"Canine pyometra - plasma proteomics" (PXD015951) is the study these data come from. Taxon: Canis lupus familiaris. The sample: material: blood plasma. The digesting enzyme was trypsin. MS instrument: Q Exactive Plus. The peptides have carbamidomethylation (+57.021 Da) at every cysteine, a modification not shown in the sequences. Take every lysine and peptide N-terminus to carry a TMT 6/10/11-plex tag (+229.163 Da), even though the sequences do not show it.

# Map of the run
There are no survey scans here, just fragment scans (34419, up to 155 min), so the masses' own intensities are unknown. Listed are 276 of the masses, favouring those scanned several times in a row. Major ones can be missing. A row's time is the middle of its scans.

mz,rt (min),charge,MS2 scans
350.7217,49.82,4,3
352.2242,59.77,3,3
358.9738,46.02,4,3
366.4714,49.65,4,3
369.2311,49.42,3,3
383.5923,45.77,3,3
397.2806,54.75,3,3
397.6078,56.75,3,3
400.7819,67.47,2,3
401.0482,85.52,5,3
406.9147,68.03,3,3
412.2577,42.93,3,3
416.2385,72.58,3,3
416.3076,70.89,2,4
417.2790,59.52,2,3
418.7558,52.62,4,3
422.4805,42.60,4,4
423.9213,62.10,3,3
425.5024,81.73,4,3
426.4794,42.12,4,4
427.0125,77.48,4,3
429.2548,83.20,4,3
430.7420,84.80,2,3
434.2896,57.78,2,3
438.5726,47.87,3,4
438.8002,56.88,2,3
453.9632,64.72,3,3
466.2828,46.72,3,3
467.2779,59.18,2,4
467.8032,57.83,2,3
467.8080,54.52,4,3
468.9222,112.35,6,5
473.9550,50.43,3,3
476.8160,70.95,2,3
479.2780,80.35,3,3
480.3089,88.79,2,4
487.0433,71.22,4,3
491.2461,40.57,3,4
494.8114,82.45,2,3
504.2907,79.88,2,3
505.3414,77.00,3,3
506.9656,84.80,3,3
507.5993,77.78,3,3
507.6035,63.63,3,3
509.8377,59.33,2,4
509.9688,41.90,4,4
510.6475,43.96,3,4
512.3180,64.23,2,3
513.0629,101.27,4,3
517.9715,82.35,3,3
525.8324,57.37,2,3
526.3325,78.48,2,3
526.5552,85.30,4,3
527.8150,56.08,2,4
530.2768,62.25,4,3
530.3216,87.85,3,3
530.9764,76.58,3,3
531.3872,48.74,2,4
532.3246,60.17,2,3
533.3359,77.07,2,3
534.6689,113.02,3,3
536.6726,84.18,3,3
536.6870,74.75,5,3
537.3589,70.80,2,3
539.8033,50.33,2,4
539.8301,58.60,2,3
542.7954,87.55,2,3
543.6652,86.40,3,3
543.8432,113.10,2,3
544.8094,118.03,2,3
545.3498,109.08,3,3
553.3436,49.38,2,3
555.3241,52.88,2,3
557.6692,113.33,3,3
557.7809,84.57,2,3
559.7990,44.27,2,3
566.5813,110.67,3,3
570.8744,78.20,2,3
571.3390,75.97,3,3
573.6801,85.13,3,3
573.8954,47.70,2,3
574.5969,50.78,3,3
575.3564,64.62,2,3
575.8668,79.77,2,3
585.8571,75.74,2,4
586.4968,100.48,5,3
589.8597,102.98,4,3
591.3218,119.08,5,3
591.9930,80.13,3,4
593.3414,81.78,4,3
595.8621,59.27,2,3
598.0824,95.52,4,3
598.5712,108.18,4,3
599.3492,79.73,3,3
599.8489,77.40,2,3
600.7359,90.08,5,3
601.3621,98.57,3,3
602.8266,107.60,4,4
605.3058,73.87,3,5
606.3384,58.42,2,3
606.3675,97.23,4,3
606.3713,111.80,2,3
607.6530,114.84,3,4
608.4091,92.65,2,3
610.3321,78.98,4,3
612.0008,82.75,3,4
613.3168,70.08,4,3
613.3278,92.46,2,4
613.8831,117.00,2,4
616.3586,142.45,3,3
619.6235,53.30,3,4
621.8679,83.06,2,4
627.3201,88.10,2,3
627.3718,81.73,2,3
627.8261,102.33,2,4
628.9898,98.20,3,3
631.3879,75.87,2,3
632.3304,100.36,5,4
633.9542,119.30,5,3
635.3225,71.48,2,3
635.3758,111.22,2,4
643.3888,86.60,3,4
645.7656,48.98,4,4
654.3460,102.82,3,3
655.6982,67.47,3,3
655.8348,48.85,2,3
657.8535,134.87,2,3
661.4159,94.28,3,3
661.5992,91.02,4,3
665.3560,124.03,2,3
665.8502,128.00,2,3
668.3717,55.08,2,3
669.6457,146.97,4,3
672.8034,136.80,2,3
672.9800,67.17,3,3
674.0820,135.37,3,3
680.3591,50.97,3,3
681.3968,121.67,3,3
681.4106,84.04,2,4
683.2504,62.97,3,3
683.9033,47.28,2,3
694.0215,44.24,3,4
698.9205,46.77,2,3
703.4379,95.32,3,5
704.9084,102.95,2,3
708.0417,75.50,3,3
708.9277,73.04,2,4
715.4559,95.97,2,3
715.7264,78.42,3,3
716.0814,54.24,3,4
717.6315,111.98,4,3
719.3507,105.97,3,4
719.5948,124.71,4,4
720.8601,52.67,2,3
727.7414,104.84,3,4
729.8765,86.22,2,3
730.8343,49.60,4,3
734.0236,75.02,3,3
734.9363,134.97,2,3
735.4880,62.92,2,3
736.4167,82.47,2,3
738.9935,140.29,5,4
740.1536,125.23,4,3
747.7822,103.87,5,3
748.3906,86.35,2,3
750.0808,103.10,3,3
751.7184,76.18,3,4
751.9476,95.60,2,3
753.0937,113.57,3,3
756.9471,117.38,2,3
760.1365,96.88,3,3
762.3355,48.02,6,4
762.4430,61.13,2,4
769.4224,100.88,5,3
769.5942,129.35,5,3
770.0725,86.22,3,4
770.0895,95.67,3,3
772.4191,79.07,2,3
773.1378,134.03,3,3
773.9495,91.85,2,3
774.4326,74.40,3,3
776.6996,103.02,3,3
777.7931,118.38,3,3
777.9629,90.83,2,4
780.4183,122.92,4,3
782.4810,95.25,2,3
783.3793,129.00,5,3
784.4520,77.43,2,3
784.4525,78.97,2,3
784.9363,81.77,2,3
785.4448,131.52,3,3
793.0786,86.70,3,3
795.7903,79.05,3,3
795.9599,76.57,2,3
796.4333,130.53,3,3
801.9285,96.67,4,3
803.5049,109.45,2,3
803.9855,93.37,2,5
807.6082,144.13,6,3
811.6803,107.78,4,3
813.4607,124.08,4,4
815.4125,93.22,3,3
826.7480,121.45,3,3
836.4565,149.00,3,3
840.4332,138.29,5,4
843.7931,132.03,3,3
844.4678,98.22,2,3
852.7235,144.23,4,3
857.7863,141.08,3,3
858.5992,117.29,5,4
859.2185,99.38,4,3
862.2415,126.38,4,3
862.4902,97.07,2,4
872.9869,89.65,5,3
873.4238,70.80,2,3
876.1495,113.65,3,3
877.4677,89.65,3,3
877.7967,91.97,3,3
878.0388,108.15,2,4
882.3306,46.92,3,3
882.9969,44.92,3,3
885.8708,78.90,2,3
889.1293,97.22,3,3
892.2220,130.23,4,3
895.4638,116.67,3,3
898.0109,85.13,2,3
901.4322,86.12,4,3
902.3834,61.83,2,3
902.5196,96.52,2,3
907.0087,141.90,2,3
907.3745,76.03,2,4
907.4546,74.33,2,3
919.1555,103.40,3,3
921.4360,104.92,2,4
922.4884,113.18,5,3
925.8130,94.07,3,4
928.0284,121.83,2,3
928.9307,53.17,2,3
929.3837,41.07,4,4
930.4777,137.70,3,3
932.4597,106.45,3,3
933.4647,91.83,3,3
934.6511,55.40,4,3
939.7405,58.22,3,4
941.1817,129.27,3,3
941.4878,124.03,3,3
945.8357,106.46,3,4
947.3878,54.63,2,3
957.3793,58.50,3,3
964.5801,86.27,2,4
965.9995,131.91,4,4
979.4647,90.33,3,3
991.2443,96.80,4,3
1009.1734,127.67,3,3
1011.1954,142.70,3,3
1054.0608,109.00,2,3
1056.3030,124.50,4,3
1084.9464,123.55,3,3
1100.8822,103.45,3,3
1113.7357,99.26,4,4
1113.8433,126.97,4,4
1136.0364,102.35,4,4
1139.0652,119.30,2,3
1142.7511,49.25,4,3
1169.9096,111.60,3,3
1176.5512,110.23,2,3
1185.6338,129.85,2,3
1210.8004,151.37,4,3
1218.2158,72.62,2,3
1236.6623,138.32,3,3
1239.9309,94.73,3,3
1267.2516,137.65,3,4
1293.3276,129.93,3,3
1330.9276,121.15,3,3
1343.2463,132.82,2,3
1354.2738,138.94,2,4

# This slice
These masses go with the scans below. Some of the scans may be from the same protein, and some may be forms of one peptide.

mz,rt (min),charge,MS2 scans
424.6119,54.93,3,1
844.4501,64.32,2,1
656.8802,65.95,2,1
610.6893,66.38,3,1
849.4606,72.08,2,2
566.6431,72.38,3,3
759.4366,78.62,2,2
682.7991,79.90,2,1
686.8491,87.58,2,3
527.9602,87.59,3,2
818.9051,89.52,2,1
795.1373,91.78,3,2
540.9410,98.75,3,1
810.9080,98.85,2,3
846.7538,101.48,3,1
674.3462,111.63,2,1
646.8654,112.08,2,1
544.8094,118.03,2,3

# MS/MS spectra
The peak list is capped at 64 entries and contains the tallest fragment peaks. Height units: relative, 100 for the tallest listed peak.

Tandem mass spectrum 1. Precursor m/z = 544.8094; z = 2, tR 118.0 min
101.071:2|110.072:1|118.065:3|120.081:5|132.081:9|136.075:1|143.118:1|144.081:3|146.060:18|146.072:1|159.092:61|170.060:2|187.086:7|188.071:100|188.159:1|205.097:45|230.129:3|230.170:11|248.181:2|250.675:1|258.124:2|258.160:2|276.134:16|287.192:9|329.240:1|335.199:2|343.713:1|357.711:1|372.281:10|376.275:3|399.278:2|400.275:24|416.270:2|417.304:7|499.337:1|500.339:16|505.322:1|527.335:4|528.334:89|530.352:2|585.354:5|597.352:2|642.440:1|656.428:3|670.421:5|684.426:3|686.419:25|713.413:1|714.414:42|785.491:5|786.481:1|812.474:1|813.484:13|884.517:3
Matched peaks: imm(Q) (101.071) | imm(W) (159.092) | y1-18 (187.086) | y1 (205.097) | intact tag (230.170) | y2-18 (258.124) | y2 (276.134) | b1 (287.192) | a2 (372.281) | b2 (400.275) | a3 (500.339) | b3 (528.334) | a4 (686.419) | b4 (714.414) | a5 (785.491) | b5 (813.484) | b6 (884.517)
Putative peptide: GLQWVAW - very high

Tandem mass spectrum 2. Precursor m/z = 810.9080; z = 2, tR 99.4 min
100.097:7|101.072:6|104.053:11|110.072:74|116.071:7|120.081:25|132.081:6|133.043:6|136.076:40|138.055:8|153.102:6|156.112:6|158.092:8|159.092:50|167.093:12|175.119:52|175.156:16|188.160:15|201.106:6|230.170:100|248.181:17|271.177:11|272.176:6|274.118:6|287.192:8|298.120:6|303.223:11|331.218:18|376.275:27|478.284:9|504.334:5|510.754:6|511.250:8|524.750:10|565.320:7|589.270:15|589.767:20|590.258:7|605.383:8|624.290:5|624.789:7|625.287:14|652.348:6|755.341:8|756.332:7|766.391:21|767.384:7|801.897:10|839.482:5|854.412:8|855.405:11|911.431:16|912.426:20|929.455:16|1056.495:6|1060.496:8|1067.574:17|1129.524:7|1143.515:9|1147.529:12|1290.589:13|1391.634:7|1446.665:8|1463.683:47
Matched peaks: imm(M) (104.053) | imm(F) (120.081) | imm(Y) (136.076) | y1-17 (158.092) | imm(W) (159.092) | y1 (175.119) | intact tag (230.170) | y2-17 (271.177) | internal SW (274.118) | a1 (303.223) | b1 (331.218) | b2 (478.284) | b3 (565.320) | b4 (652.348) | b5 (766.391) | parent-18^2 (801.897) | y6 (855.405) | b6-17 (912.426) | b6 (929.455) | y8 (1056.495) | b7 (1060.496) | b8-18 (1129.524) | y9 (1143.515) | b8 (1147.529) | y10 (1290.589)
Putative peptide: TFSSNYMSWIR - very high

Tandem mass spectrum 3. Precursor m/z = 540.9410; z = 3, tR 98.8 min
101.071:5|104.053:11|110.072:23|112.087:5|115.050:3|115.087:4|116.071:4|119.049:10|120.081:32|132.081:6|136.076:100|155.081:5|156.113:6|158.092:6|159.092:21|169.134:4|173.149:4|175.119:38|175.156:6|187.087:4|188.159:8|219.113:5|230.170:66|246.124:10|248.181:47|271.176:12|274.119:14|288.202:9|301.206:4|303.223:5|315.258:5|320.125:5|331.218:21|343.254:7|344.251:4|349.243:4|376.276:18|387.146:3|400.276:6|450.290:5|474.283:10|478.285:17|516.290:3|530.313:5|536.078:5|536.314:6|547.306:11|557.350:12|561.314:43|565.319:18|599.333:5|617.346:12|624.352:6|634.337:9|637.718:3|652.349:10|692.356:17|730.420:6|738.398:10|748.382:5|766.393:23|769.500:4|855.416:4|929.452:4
Same neutral mass as scan 2, at another charge. The peaks in common include that scan's b1, b2, b3, b4, b5, b6, y1 and y6.
Matched peaks: imm(M) (104.053) | imm(R-17) (112.087) | imm(F) (120.081) | imm(Y) (136.076) | y1-17 (158.092) | imm(W) (159.092) | y1 (175.119) | intact tag (230.170) | internal SW-28 (246.124) | y2-17 (271.176) | internal SW (274.119) | y2 (288.202) | a1 (303.223) | b1 (331.218) | a2 (450.290) | y3 (474.283) | b2 (478.285) | b3-18 (547.306) | y4 (561.314) | b3 (565.319) | a4 (624.352) | b4-18 (634.337) | b4 (652.349) | y5 (692.356) | a5 (738.398) | b5-18 (748.382) | b5 (766.393) | y6 (855.416) | b6 (929.452)
Putative peptide: TFSSNYMSWIR - very high

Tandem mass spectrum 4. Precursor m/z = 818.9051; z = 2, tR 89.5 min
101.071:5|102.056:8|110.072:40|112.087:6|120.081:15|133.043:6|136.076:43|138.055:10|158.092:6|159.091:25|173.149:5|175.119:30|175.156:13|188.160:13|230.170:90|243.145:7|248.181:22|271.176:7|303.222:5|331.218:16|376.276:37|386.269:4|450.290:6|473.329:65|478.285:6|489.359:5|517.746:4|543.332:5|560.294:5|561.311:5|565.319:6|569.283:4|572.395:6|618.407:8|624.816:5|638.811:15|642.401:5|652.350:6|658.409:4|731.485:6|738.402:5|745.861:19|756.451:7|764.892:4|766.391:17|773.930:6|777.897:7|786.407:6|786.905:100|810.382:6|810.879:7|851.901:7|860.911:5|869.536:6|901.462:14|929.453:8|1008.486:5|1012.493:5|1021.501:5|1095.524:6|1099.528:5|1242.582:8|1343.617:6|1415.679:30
Against scan 2, this peptide measures about 15.99 Da heavier. Shared peaks include that scan's b1, b2, b3, b4, b5, b6 and y1.
Matched peaks: imm(R-17) (112.087) | imm(F) (120.081) | imm(Y) (136.076) | y1-17 (158.092) | imm(W) (159.091) | y1 (175.119) | intact tag (230.170) | y2-17 (271.176) | a1 (303.222) | b1 (331.218) | a2 (450.290) | b2 (478.285) | y4 (561.311) | b3 (565.319) | b4 (652.350) | a5 (738.402) | b5 (766.391) | parent-64^2 (786.905) | parent-17^2 (810.382) | parent-17^2 M+1 (810.879) | a6 (901.462) | b6 (929.453) | y8-64 (1008.486) | b7-64 (1012.493) | y9-64 (1095.524) | b8-64 (1099.528) | y10-64 (1242.582)
Putative peptide: TFSSNYM[+15.9949]SWIR - very high

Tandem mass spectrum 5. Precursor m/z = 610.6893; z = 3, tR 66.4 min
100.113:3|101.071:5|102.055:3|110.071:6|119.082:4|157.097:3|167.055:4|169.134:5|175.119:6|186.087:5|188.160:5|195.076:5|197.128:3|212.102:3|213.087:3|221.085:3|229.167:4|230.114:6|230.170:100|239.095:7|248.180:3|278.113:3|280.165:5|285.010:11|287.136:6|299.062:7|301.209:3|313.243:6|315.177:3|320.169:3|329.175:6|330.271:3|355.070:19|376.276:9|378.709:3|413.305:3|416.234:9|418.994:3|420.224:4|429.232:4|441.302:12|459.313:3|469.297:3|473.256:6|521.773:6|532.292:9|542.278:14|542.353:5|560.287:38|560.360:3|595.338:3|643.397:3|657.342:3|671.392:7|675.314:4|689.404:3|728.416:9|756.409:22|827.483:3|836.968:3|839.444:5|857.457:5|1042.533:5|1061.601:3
Matched peaks: imm(E) (102.055) | y1 (175.119) | intact tag (230.170) | a4 (532.292) | b4-18 (542.278) | b4 (560.287) | b9^2 (671.392) | b5 (675.314) | b11^2 (728.416)
Putative peptide: ESGGDLVKPGGSLR - very low

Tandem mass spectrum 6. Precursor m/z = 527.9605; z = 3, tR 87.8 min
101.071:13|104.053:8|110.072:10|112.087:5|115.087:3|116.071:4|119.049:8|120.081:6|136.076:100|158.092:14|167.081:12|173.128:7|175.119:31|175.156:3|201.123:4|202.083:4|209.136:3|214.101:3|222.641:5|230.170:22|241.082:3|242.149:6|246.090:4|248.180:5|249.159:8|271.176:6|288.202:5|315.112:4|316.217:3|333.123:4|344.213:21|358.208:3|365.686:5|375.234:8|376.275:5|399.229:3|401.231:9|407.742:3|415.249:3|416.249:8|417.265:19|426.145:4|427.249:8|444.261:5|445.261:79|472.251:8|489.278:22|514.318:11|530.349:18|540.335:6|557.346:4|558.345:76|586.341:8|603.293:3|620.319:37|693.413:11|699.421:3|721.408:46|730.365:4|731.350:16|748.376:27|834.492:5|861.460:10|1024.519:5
Matched peaks: imm(Q) (101.071) | imm(M) (104.053) | imm(R-17) (112.087) | imm(Y) (136.076) | y1-17 (158.092) | internal SL-28 (173.128) | y1 (175.119) | internal SL (201.123) | internal NS (202.083) | intact tag (230.170) | internal LQ (242.149) | internal MN (246.090) | y2-17 (271.176) | y2 (288.202) | internal MNS-18 (315.112) | a1 (316.217) | internal MNS (333.123) | b1 (344.213) | y3-17 (358.208) | y6-18^2 (365.686) | y3 (375.234) | a2 (417.265) | b2-18 (427.249) | b2 (445.261) | y4-17 (472.251) | y4 (489.278) | a3 (530.349) | b3-18 (540.335) | b3 (558.345) | y5-17 (603.293) | y5 (620.319) | a4 (693.413) | b4 (721.408) | y6-18 (730.365) | y6-17 (731.350) | y6 (748.376) | b5 (834.492) | y7 (861.460) | y8 (1024.519)
Putative peptide: NTLYLQMNSLR - very high

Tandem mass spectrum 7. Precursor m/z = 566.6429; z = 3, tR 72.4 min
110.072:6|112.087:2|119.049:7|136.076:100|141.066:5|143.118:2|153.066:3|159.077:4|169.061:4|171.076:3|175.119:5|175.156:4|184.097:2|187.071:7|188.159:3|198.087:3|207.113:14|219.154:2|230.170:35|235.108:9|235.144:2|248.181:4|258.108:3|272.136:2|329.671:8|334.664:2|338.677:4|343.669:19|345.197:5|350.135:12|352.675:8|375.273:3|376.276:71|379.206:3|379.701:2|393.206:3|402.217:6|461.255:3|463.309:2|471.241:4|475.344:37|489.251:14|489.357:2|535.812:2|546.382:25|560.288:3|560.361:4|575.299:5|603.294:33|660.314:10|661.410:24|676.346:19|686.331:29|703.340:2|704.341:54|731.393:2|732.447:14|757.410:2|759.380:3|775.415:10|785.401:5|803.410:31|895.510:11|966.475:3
Matched peaks: imm(R-17) (112.087) | imm(Y) (136.076) | internal TG-18 (141.066) | internal TG (159.077) | internal AD (187.071) | internal YA-28 (207.113) | intact tag (230.170) | internal YA (235.108) | internal ADA (258.108) | b1 (345.197) | internal YAD (350.135) | y1 (376.276) | b6-18^2 (393.206) | b2 (402.217) | y2 (475.344) | y3 (546.382) | b10-18^2 (603.294) | y4 (661.410) | y5 (732.447) | b6-18 (785.401) | y6 (895.510) | b7 (966.475)
Putative peptide: DGRSTGYADAVK - high

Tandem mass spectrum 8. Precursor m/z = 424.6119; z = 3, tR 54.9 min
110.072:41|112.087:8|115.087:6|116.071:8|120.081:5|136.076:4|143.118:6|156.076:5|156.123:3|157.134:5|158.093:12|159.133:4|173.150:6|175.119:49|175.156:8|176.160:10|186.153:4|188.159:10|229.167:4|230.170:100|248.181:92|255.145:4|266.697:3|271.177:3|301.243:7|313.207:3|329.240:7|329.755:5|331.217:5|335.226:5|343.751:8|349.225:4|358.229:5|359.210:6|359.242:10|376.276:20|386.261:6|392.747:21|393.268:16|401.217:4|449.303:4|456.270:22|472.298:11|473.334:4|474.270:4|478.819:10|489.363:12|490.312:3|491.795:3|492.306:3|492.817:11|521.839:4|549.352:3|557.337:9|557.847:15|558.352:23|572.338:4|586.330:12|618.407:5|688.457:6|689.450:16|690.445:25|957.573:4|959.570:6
Matched peaks: imm(R-17) (112.087) | y1-17 (158.093) | y1 (175.119) | intact tag (230.170) | y2-17 (271.177) | a1 (301.243) | b1 (329.240) | b2^2 (343.751) | b5^2 (449.303) | y7^2 (472.298) | b6^2 (492.817) | b7^2 (549.352) | y6 (586.330)
Putative peptide: VKPGGSLR - high

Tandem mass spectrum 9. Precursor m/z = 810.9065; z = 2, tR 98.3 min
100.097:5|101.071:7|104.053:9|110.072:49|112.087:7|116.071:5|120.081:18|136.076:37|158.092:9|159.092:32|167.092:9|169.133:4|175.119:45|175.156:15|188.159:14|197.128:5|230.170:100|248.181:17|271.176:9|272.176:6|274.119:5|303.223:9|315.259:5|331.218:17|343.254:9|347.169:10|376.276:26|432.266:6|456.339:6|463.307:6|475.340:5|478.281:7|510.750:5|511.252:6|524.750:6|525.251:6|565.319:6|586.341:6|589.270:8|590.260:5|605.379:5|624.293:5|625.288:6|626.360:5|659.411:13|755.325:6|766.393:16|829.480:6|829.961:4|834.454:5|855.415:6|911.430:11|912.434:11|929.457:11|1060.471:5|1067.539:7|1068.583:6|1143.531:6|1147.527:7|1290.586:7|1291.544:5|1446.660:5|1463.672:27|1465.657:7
The same neutral mass as scan 3, at another charge and at about the same time. Shared peaks include that scan's b1, b2, b3, b5, b6, y1 and y6.
Matched peaks: imm(M) (104.053) | imm(R-17) (112.087) | imm(F) (120.081) | imm(Y) (136.076) | y1-17 (158.092) | imm(W) (159.092) | y1 (175.119) | intact tag (230.170) | y2-17 (271.176) | a1 (303.223) | b1 (331.218) | b2 (478.281) | b3 (565.319) | b5 (766.393) | y6 (855.415) | b6-17 (912.434) | b6 (929.457) | y9 (1143.531) | b8 (1147.527) | y10 (1290.586)
Putative peptide: TFSSNYMSWIR - very high

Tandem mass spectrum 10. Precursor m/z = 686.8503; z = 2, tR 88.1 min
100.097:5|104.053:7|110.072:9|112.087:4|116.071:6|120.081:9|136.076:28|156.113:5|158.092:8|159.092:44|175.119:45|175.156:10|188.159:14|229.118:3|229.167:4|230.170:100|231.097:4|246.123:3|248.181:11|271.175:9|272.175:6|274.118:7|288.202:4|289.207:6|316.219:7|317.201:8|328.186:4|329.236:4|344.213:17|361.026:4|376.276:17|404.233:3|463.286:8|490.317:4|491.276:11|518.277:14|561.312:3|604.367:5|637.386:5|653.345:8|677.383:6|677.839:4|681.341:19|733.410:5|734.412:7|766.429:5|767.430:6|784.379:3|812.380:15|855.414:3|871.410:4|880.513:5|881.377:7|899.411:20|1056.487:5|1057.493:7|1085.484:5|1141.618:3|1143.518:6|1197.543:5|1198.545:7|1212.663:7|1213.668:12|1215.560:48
Relative to scan 9, this peptide measures about 248.11 Da lighter. Recurring here: that scan's y1 and y6. Moved by the same mass: that scan's b3 to 317.201 (b1 here), b5 to 518.277 (b3 here), b6 to 681.341 (b4 here), b8 to 899.411 (b6 here).
Matched peaks: imm(M) (104.053) | imm(R-17) (112.087) | imm(Y) (136.076) | y1-17 (158.092) | imm(W) (159.092) | y1 (175.119) | intact tag (230.170) | y2-17 (271.175) | y2 (288.202) | a1 (289.207) | b1 (317.201) | b2 (404.233) | b3 (518.277) | y4 (561.312) | a4 (653.345) | parent-18^2 (677.839) | b4 (681.341) | a5 (784.379) | b5 (812.380) | y6 (855.414) | a6 (871.410) | b6 (899.411) | y8 (1056.487) | a7 (1057.493) | b7 (1085.484)
Putative peptide: SSNYMSWIR - very high

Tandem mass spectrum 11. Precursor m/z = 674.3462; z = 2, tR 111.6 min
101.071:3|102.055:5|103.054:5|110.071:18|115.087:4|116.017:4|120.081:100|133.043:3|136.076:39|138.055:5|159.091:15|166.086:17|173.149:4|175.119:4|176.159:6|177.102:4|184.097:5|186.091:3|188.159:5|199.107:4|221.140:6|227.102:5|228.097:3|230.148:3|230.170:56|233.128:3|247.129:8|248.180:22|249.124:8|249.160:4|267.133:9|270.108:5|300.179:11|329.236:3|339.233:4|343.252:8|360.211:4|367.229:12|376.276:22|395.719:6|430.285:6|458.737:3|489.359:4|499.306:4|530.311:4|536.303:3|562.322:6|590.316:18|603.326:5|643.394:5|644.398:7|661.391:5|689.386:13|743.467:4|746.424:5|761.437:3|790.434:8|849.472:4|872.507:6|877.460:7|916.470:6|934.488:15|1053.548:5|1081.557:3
Matched peaks: imm(F) (120.081) | imm(C(cam)) (133.043) | y1 (166.086) | intact tag (230.170) | y2-18 (249.124) | y2 (267.133) | b1 (343.252) | b2 (430.285) | a3 (562.322) | b3 (590.316) | a4 (661.391) | b4 (689.386) | b5 (790.434) | a6 (849.472) | b6 (877.460) | b7-18 (916.470) | b7 (934.488) | b8 (1081.557)
Putative peptide: LSCVTSGFTF - very high

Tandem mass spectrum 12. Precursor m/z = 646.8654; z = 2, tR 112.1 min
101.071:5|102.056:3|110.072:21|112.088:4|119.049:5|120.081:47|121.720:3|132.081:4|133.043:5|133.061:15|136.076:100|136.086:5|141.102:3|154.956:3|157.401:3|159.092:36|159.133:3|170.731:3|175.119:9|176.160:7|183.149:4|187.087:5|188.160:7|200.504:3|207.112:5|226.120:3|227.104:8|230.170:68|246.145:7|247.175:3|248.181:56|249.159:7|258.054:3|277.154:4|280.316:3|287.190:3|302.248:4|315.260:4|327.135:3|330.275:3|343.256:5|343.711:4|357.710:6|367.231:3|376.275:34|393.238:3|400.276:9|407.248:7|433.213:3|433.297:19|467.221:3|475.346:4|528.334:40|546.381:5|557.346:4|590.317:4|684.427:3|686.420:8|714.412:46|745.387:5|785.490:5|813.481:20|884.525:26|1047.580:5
Matched peaks: imm(Q) (101.071) | y1 (133.061) | imm(Y) (136.076) | imm(W) (159.092) | intact tag (230.170) | y2 (246.145) | internal YI-28 (249.159) | internal YI (277.154) | b1 (287.190) | b2 (400.276) | b3 (528.334) | a4 (686.420) | b4 (714.412) | a5 (785.490) | b5 (813.481) | b6 (884.525) | b7 (1047.580)
Putative peptide: GLQWVAYIN - very high

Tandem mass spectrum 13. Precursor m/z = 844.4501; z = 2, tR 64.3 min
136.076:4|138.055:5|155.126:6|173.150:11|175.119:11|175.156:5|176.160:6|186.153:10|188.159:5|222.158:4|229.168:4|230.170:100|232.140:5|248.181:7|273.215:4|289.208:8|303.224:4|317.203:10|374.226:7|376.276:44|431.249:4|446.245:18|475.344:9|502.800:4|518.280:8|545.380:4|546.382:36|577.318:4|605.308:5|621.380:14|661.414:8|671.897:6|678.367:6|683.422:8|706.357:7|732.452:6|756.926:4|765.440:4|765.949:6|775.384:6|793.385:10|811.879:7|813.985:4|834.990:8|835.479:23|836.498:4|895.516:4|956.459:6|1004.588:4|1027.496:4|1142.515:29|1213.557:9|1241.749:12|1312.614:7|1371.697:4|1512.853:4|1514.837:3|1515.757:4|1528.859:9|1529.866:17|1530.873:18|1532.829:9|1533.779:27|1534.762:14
Matched peaks: imm(Y) (136.076) | intact tag (230.170) | a1 (289.208) | b1 (317.203) | b2 (374.226) | y1 (376.276) | b3 (431.249) | y2 (475.344) | b4 (518.280) | y3 (546.382) | a5 (577.318) | b5 (605.308) | y4 (661.414) | a6 (678.367) | b6 (706.357) | y5 (732.452) | b7-18 (775.384) | b7 (793.385) | y6 (895.516) | b8 (956.459) | b9 (1027.496) | b10 (1142.515) | b11 (1213.557) | b12 (1312.614) | y12 (1371.697)
Putative peptide: SGGSSTSYADAVK - very high

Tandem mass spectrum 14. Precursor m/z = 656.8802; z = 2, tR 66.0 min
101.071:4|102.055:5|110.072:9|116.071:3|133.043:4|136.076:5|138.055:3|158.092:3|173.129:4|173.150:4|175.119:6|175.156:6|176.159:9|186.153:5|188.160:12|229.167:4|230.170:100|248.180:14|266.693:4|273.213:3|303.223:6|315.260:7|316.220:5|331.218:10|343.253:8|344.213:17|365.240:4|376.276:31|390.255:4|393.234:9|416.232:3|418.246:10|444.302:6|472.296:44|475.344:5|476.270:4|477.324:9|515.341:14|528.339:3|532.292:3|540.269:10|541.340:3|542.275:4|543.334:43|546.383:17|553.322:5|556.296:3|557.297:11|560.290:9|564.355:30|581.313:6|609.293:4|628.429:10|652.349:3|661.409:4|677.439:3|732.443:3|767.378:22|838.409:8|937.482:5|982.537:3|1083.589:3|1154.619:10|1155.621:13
Relative to scan 13, this peptide measures about 375.14 Da lighter. The peaks in common include that scan's y1, y2, y3, y4 and y5. Moved by the same mass: scan 13's b6 to 331.218 (b1 here), b7 to 418.246 (b2 here), b8 to 581.313 (b3 here), b9 to 652.349 (b4 here), b10 to 767.378 (b5 here).
Matched peaks: imm(Y) (136.076) | intact tag (230.170) | a1 (303.223) | b1 (331.218) | y1 (376.276) | a2 (390.255) | b2 (418.246) | y2 (475.344) | y3 (546.383) | a3 (553.322) | b3 (581.313) | b4 (652.349) | y4 (661.409) | y5 (732.443) | b5 (767.378) | b6 (838.409) | b7 (937.482) | y7 (982.537)
Putative peptide: TSYADAVK - very high

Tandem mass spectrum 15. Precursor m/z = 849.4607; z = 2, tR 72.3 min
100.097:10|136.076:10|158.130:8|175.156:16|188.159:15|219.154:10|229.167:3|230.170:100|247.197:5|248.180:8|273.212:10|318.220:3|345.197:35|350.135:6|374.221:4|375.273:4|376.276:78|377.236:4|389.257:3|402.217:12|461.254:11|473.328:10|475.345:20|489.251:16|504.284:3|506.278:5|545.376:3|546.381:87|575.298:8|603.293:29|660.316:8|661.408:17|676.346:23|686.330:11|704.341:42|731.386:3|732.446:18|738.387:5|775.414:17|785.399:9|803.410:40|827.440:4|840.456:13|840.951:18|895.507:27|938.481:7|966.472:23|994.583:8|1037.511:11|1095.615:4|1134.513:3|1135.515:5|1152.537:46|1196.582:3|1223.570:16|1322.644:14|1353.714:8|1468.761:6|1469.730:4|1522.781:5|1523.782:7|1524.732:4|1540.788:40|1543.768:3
Same neutral mass as scan 7, in a different charge state and at about the same time. The peaks in common include that scan's b2, b7, y1, y2, y3, y4, y5 and y6.
Matched peaks: imm(Y) (136.076) | intact tag (230.170) | b1 (345.197) | internal YAD (350.135) | a2 (374.221) | y1 (376.276) | b2 (402.217) | y2 (475.345) | y3 (546.381) | b10-18^2 (603.293) | y4 (661.408) | y5 (732.446) | b6-18 (785.399) | b6 (803.410) | parent-18^2 (840.456) | parent-17^2 (840.951) | y6 (895.507) | a7 (938.481) | b7 (966.472) | b8 (1037.511) | b9-17 (1135.515) | b9 (1152.537) | b10 (1223.570) | b11 (1322.644) | y11 (1353.714)
Putative peptide: DGRSTGYADAVK - high

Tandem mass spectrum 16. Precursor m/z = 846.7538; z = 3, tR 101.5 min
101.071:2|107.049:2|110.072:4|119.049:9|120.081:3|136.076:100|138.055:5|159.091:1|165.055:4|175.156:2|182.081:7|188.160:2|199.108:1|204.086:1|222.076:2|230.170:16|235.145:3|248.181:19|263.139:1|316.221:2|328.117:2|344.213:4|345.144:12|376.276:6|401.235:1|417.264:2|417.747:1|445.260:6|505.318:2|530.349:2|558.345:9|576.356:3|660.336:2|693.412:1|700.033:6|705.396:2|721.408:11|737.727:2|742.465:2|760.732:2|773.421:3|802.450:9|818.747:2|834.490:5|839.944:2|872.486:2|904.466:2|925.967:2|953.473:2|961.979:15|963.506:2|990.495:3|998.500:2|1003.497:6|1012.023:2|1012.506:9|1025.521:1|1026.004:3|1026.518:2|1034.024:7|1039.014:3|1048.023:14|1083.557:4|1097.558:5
Compared with scan 6, this peptide measures about 956.38 Da heavier. The peaks in common include scan 6's b1, b2, b3, b4 and b5.
Matched peaks: imm(Q) (101.071) | imm(Y) (136.076) | y1 (182.081) | intact tag (230.170) | internal VY-28 (235.145) | internal VY (263.139) | a1 (316.221) | b1 (344.213) | y2 (345.144) | a2 (417.264) | b2 (445.260) | a3 (530.349) | b3 (558.345) | a4 (693.412) | b4 (721.408) | b11-18^2 (773.421) | b5 (834.490) | b12^2 (839.944) | b13^2 (904.466) | b14-17^2 (953.473) | b14^2 (961.979) | b15-18^2 (1003.497) | b15^2 (1012.506) | b16-18^2 (1039.014) | b16^2 (1048.023) | b17^2 (1097.558)
Putative peptide: NTLYLQMNSLRDEDTAVYY - very high

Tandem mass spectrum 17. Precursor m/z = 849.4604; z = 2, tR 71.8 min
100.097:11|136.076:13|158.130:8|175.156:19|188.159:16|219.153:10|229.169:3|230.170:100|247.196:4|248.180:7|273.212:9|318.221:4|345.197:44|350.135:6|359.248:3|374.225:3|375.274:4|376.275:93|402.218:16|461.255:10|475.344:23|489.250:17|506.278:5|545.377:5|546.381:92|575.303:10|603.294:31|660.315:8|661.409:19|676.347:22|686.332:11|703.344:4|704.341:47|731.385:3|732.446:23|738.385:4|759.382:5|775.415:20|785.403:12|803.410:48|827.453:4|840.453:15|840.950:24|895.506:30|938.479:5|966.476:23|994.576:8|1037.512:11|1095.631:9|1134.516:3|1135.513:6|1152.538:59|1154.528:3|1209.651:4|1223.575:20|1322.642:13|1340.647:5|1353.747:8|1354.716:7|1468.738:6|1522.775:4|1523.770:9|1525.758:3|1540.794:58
Same precursor as scan 15. The peaks in common include that scan's b10, b11, y1, y2, y3, y4, y5 and y6.
Matched peaks: imm(Y) (136.076) | intact tag (230.170) | b1 (345.197) | internal YAD (350.135) | y1-17 (359.248) | a2 (374.225) | y1 (376.275) | b2 (402.218) | y2 (475.344) | y3 (546.381) | b10-18^2 (603.294) | y4 (661.409) | y5 (732.446) | b6-18 (785.403) | b6 (803.410) | parent-18^2 (840.453) | parent-17^2 (840.950) | y6 (895.506) | b7 (966.476) | b8 (1037.512) | b9-17 (1135.513) | b9 (1152.538) | b10 (1223.575) | b11 (1322.642) | y11 (1353.747)
Putative peptide: DGRSTGYADAVK - high

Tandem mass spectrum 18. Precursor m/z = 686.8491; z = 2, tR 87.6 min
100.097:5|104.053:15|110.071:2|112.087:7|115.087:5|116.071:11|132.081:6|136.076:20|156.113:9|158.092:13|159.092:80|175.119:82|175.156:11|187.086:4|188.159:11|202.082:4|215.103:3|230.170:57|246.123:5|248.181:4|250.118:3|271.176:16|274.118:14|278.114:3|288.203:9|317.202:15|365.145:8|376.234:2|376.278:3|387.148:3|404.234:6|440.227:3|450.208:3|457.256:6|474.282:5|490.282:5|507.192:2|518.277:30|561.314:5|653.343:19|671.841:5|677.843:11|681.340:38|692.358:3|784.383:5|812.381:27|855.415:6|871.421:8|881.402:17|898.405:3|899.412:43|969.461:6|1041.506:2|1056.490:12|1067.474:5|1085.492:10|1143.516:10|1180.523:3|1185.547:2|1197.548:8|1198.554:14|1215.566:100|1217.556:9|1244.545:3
The same precursor as scan 10. Shared peaks include scan 10's b5, b6, b7, y1, y2, y4, y6 and y8.
Matched peaks: imm(M) (104.053) | imm(R-17) (112.087) | imm(Y) (136.076) | y1-17 (158.092) | imm(W) (159.092) | y1 (175.119) | internal SN (202.082) | intact tag (230.170) | internal SW-28 (246.123) | internal NY-28 (250.118) | y2-17 (271.176) | internal SW (274.118) | internal NY (278.114) | y2 (288.203) | b1 (317.202) | internal SNY (365.145) | b2 (404.234) | y3-17 (457.256) | y3 (474.282) | a3 (490.282) | b3 (518.277) | y4 (561.314) | a4 (653.343) | parent-18^2 (677.843) | b4 (681.340) | y5 (692.358) | a5 (784.383) | b5 (812.381) | y6 (855.415) | a6 (871.421) | b6-18 (881.402) | b6 (899.412) | y7 (969.461) | y8 (1056.490) | b7-18 (1067.474) | b7 (1085.492)
Putative peptide: SSNYMSWIR - very high

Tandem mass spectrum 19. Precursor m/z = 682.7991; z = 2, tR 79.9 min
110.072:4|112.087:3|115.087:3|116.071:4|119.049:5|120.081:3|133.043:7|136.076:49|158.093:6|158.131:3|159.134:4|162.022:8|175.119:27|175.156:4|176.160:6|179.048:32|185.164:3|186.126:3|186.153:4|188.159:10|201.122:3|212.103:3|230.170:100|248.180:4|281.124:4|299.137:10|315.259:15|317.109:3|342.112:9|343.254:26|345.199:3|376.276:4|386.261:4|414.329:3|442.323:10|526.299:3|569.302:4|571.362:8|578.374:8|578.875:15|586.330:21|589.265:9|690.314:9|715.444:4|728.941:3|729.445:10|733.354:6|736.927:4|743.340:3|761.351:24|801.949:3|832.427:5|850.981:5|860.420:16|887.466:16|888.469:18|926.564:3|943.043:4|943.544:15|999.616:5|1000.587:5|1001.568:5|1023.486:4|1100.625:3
Matched peaks: imm(C(cam)) (133.043) | imm(Y) (136.076) | y1 (179.048) | intact tag (230.170) | y2 (342.112) | b1 (345.199) | b3 (589.265) | b4 (690.314) | a5 (733.354) | b5-18 (743.340) | b5 (761.351) | a6 (832.427) | b6 (860.420) | b7 (1023.486)
Putative peptide: DEDTAVYYC - very high

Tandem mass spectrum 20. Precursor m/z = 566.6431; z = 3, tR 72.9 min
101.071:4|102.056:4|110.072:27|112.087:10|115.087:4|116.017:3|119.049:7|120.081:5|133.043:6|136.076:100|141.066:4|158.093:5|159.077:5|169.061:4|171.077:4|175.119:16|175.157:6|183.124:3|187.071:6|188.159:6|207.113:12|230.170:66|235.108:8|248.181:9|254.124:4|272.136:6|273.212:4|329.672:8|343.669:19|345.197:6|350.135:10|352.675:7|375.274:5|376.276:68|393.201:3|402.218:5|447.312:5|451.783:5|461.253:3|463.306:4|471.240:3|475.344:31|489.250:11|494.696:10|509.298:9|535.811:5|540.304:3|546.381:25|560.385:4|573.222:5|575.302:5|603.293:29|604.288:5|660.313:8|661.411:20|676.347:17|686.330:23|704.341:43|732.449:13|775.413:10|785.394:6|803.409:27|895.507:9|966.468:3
The same precursor as scan 7. The peaks in common include scan 7's b1, b2, y1, y2, y3, y4, y5 and y6.
Matched peaks: imm(R-17) (112.087) | imm(Y) (136.076) | internal TG-18 (141.066) | internal TG (159.077) | internal AD (187.071) | internal YA-28 (207.113) | intact tag (230.170) | internal YA (235.108) | b1 (345.197) | internal YAD (350.135) | y1 (376.276) | b2 (402.218) | y2 (475.344) | b3-18 (540.304) | y3 (546.381) | b10-18^2 (603.293) | y4 (661.411) | y5 (732.449) | y6 (895.507)
Putative peptide: DGRSTGYADAVK - high

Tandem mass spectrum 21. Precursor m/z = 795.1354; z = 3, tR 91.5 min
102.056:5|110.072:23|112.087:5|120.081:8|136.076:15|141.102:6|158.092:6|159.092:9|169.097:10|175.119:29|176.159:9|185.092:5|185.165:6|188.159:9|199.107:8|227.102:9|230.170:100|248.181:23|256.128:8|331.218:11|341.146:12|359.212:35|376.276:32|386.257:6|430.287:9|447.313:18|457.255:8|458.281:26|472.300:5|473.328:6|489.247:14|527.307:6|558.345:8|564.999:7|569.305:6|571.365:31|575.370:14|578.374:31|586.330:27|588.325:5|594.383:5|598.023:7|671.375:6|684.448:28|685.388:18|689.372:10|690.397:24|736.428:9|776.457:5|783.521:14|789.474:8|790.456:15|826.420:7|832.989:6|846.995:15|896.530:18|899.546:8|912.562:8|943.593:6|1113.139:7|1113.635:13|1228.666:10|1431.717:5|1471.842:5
Relative to scan 8, the neutral mass is about 1111.57 Da heavier. Shared peaks include scan 8's y1, y6 and y7^2. Moved by the same mass, divided by the ion's charge: that scan's b2^2 to 899.546 (b13^2 here).
Matched peaks: imm(E) (102.056) | imm(R-17) (112.087) | y1-17 (158.092) | y1 (175.119) | intact tag (230.170) | a1 (331.218) | b1 (359.212) | a2 (430.287) | b2 (458.281) | y7^2 (472.300) | y6-17 (569.305) | b3 (571.365) | y9^2 (578.374) | y6 (586.330) | b4 (684.448) | y13^2 (736.428) | b5 (783.521) | b13^2 (899.546) | b6 (912.562) | y7 (943.593) | b9 (1113.635) | b10 (1228.666) | y13 (1471.842)
Putative peptide: EVLLVESGGDLVKPGGSLR - very high

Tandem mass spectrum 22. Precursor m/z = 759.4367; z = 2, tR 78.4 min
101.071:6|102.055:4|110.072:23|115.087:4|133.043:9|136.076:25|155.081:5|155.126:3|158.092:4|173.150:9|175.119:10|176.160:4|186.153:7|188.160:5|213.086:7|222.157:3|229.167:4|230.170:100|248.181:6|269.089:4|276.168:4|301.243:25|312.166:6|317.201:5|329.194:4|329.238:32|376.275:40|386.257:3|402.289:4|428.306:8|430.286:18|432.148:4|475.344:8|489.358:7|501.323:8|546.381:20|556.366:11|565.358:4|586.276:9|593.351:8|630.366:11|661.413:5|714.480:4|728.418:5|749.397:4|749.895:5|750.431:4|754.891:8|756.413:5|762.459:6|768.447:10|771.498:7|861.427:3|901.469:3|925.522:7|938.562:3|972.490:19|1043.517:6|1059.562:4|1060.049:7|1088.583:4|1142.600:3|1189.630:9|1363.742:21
Matched peaks: imm(Y) (136.076) | intact tag (230.170) | b1 (317.201) | y1 (376.275) | a2 (402.289) | b2 (430.286) | y2 (475.344) | a3 (565.358) | b3 (593.351) | a4 (728.418) | parent-18^2 (750.431) | b4 (756.413) | y5 (762.459) | y6 (925.522) | b7 (1043.517) | y7 (1088.583) | b8 (1142.600)
Putative peptide: SIYYADTVK - very high

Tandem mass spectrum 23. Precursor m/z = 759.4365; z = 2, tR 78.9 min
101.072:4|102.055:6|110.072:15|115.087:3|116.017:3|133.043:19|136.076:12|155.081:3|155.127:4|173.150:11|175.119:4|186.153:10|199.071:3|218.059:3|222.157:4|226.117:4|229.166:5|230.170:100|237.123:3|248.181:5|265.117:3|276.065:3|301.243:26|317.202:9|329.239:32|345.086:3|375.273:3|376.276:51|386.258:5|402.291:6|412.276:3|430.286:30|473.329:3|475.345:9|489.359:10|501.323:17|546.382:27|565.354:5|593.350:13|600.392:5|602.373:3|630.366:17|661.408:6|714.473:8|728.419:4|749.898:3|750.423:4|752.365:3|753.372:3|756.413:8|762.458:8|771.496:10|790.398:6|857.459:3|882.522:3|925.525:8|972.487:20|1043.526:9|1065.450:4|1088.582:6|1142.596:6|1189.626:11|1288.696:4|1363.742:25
Same precursor as scan 22. Shared peaks include that scan's b4, b7, b8, y1, y2, y5, y6 and y7.
Matched peaks: imm(Y) (136.076) | intact tag (230.170) | b1 (317.202) | y1 (376.276) | a2 (402.291) | b2-18 (412.276) | b2 (430.286) | y2 (475.345) | a3 (565.354) | b3 (593.350) | a4 (728.419) | parent-18^2 (750.423) | b4 (756.413) | y5 (762.458) | y6 (925.525) | b7 (1043.526) | y7 (1088.582) | b8 (1142.596)
Putative peptide: SIYYADTVK - very high

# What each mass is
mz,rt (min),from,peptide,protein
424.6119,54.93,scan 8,VKPGGSLR,Ig-like domain-containing protein (A0A8I3P2N6)
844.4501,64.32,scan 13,SGGSSTSYADAVK,Ig-like domain-containing protein (A0A8I3P2N6)
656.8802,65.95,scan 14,TSYADAVK,Ig-like domain-containing protein (A0A8I3P2N6)
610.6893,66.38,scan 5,ESGGDLVKPGGSLR (only a guess),"Ig-like domain-containing protein (A0A8I3P2N6), if the peptide is right"
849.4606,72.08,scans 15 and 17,DGRSTGYADAVK,a variant or close relative of Ig-like domain-containing protein (A0A8I3P2N6)
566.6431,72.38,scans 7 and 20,DGRSTGYADAVK,a variant or close relative of Ig-like domain-containing protein (A0A8I3P2N6)
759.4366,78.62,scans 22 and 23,SIYYADTVK,a variant or close relative of Ig-like domain-containing protein (A0A8I3P2N6)
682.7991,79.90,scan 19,DEDTAVYYC,a variant or close relative of Ig-like domain-containing protein (A0A8I3P2N6)
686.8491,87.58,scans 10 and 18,SSNYMSWIR,a variant or close relative of Ig-like domain-containing protein (A0A8I3P2N6)
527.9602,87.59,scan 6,NTLYLQMNSLR,Ig-like domain-containing protein (A0A8I3P2N6)
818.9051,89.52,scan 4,TFSSNYM[+15.9949]SWIR,a variant or close relative of Ig-like domain-containing protein (A0A8I3P2N6)
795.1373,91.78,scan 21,EVLLVESGGDLVKPGGSLR,a variant or close relative of Ig-like domain-containing protein (A0A8I3P2N6)
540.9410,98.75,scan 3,TFSSNYMSWIR,a variant or close relative of Ig-like domain-containing protein (A0A8I3P2N6)
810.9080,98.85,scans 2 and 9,TFSSNYMSWIR,a variant or close relative of Ig-like domain-containing protein (A0A8I3P2N6)
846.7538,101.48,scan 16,NTLYLQMNSLRDEDTAVYY,a variant or close relative of Ig-like domain-containing protein (A0A8I3P2N6)
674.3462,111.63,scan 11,LSCVTSGFTF,a variant or close relative of Ig-like domain-containing protein (A0A8I3P2N6)
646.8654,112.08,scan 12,GLQWVAYIN,Ig-like domain-containing protein (A0A8I3P2N6)
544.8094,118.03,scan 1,GLQWVAW,a variant or close relative of Ig-like domain-containing protein (A0A8I3P2N6)

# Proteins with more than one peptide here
- Scans 1, 2, 3, 4, 6, 7, 8, 9, 10, 11, 12, 13, 14, 15, 16, 17, 18, 19, 20, 21, 22 and 23: 14 peptides of Ig-like domain-containing protein (A0A8I3P2N6) or of its close relatives. Scan 5 may belong here too.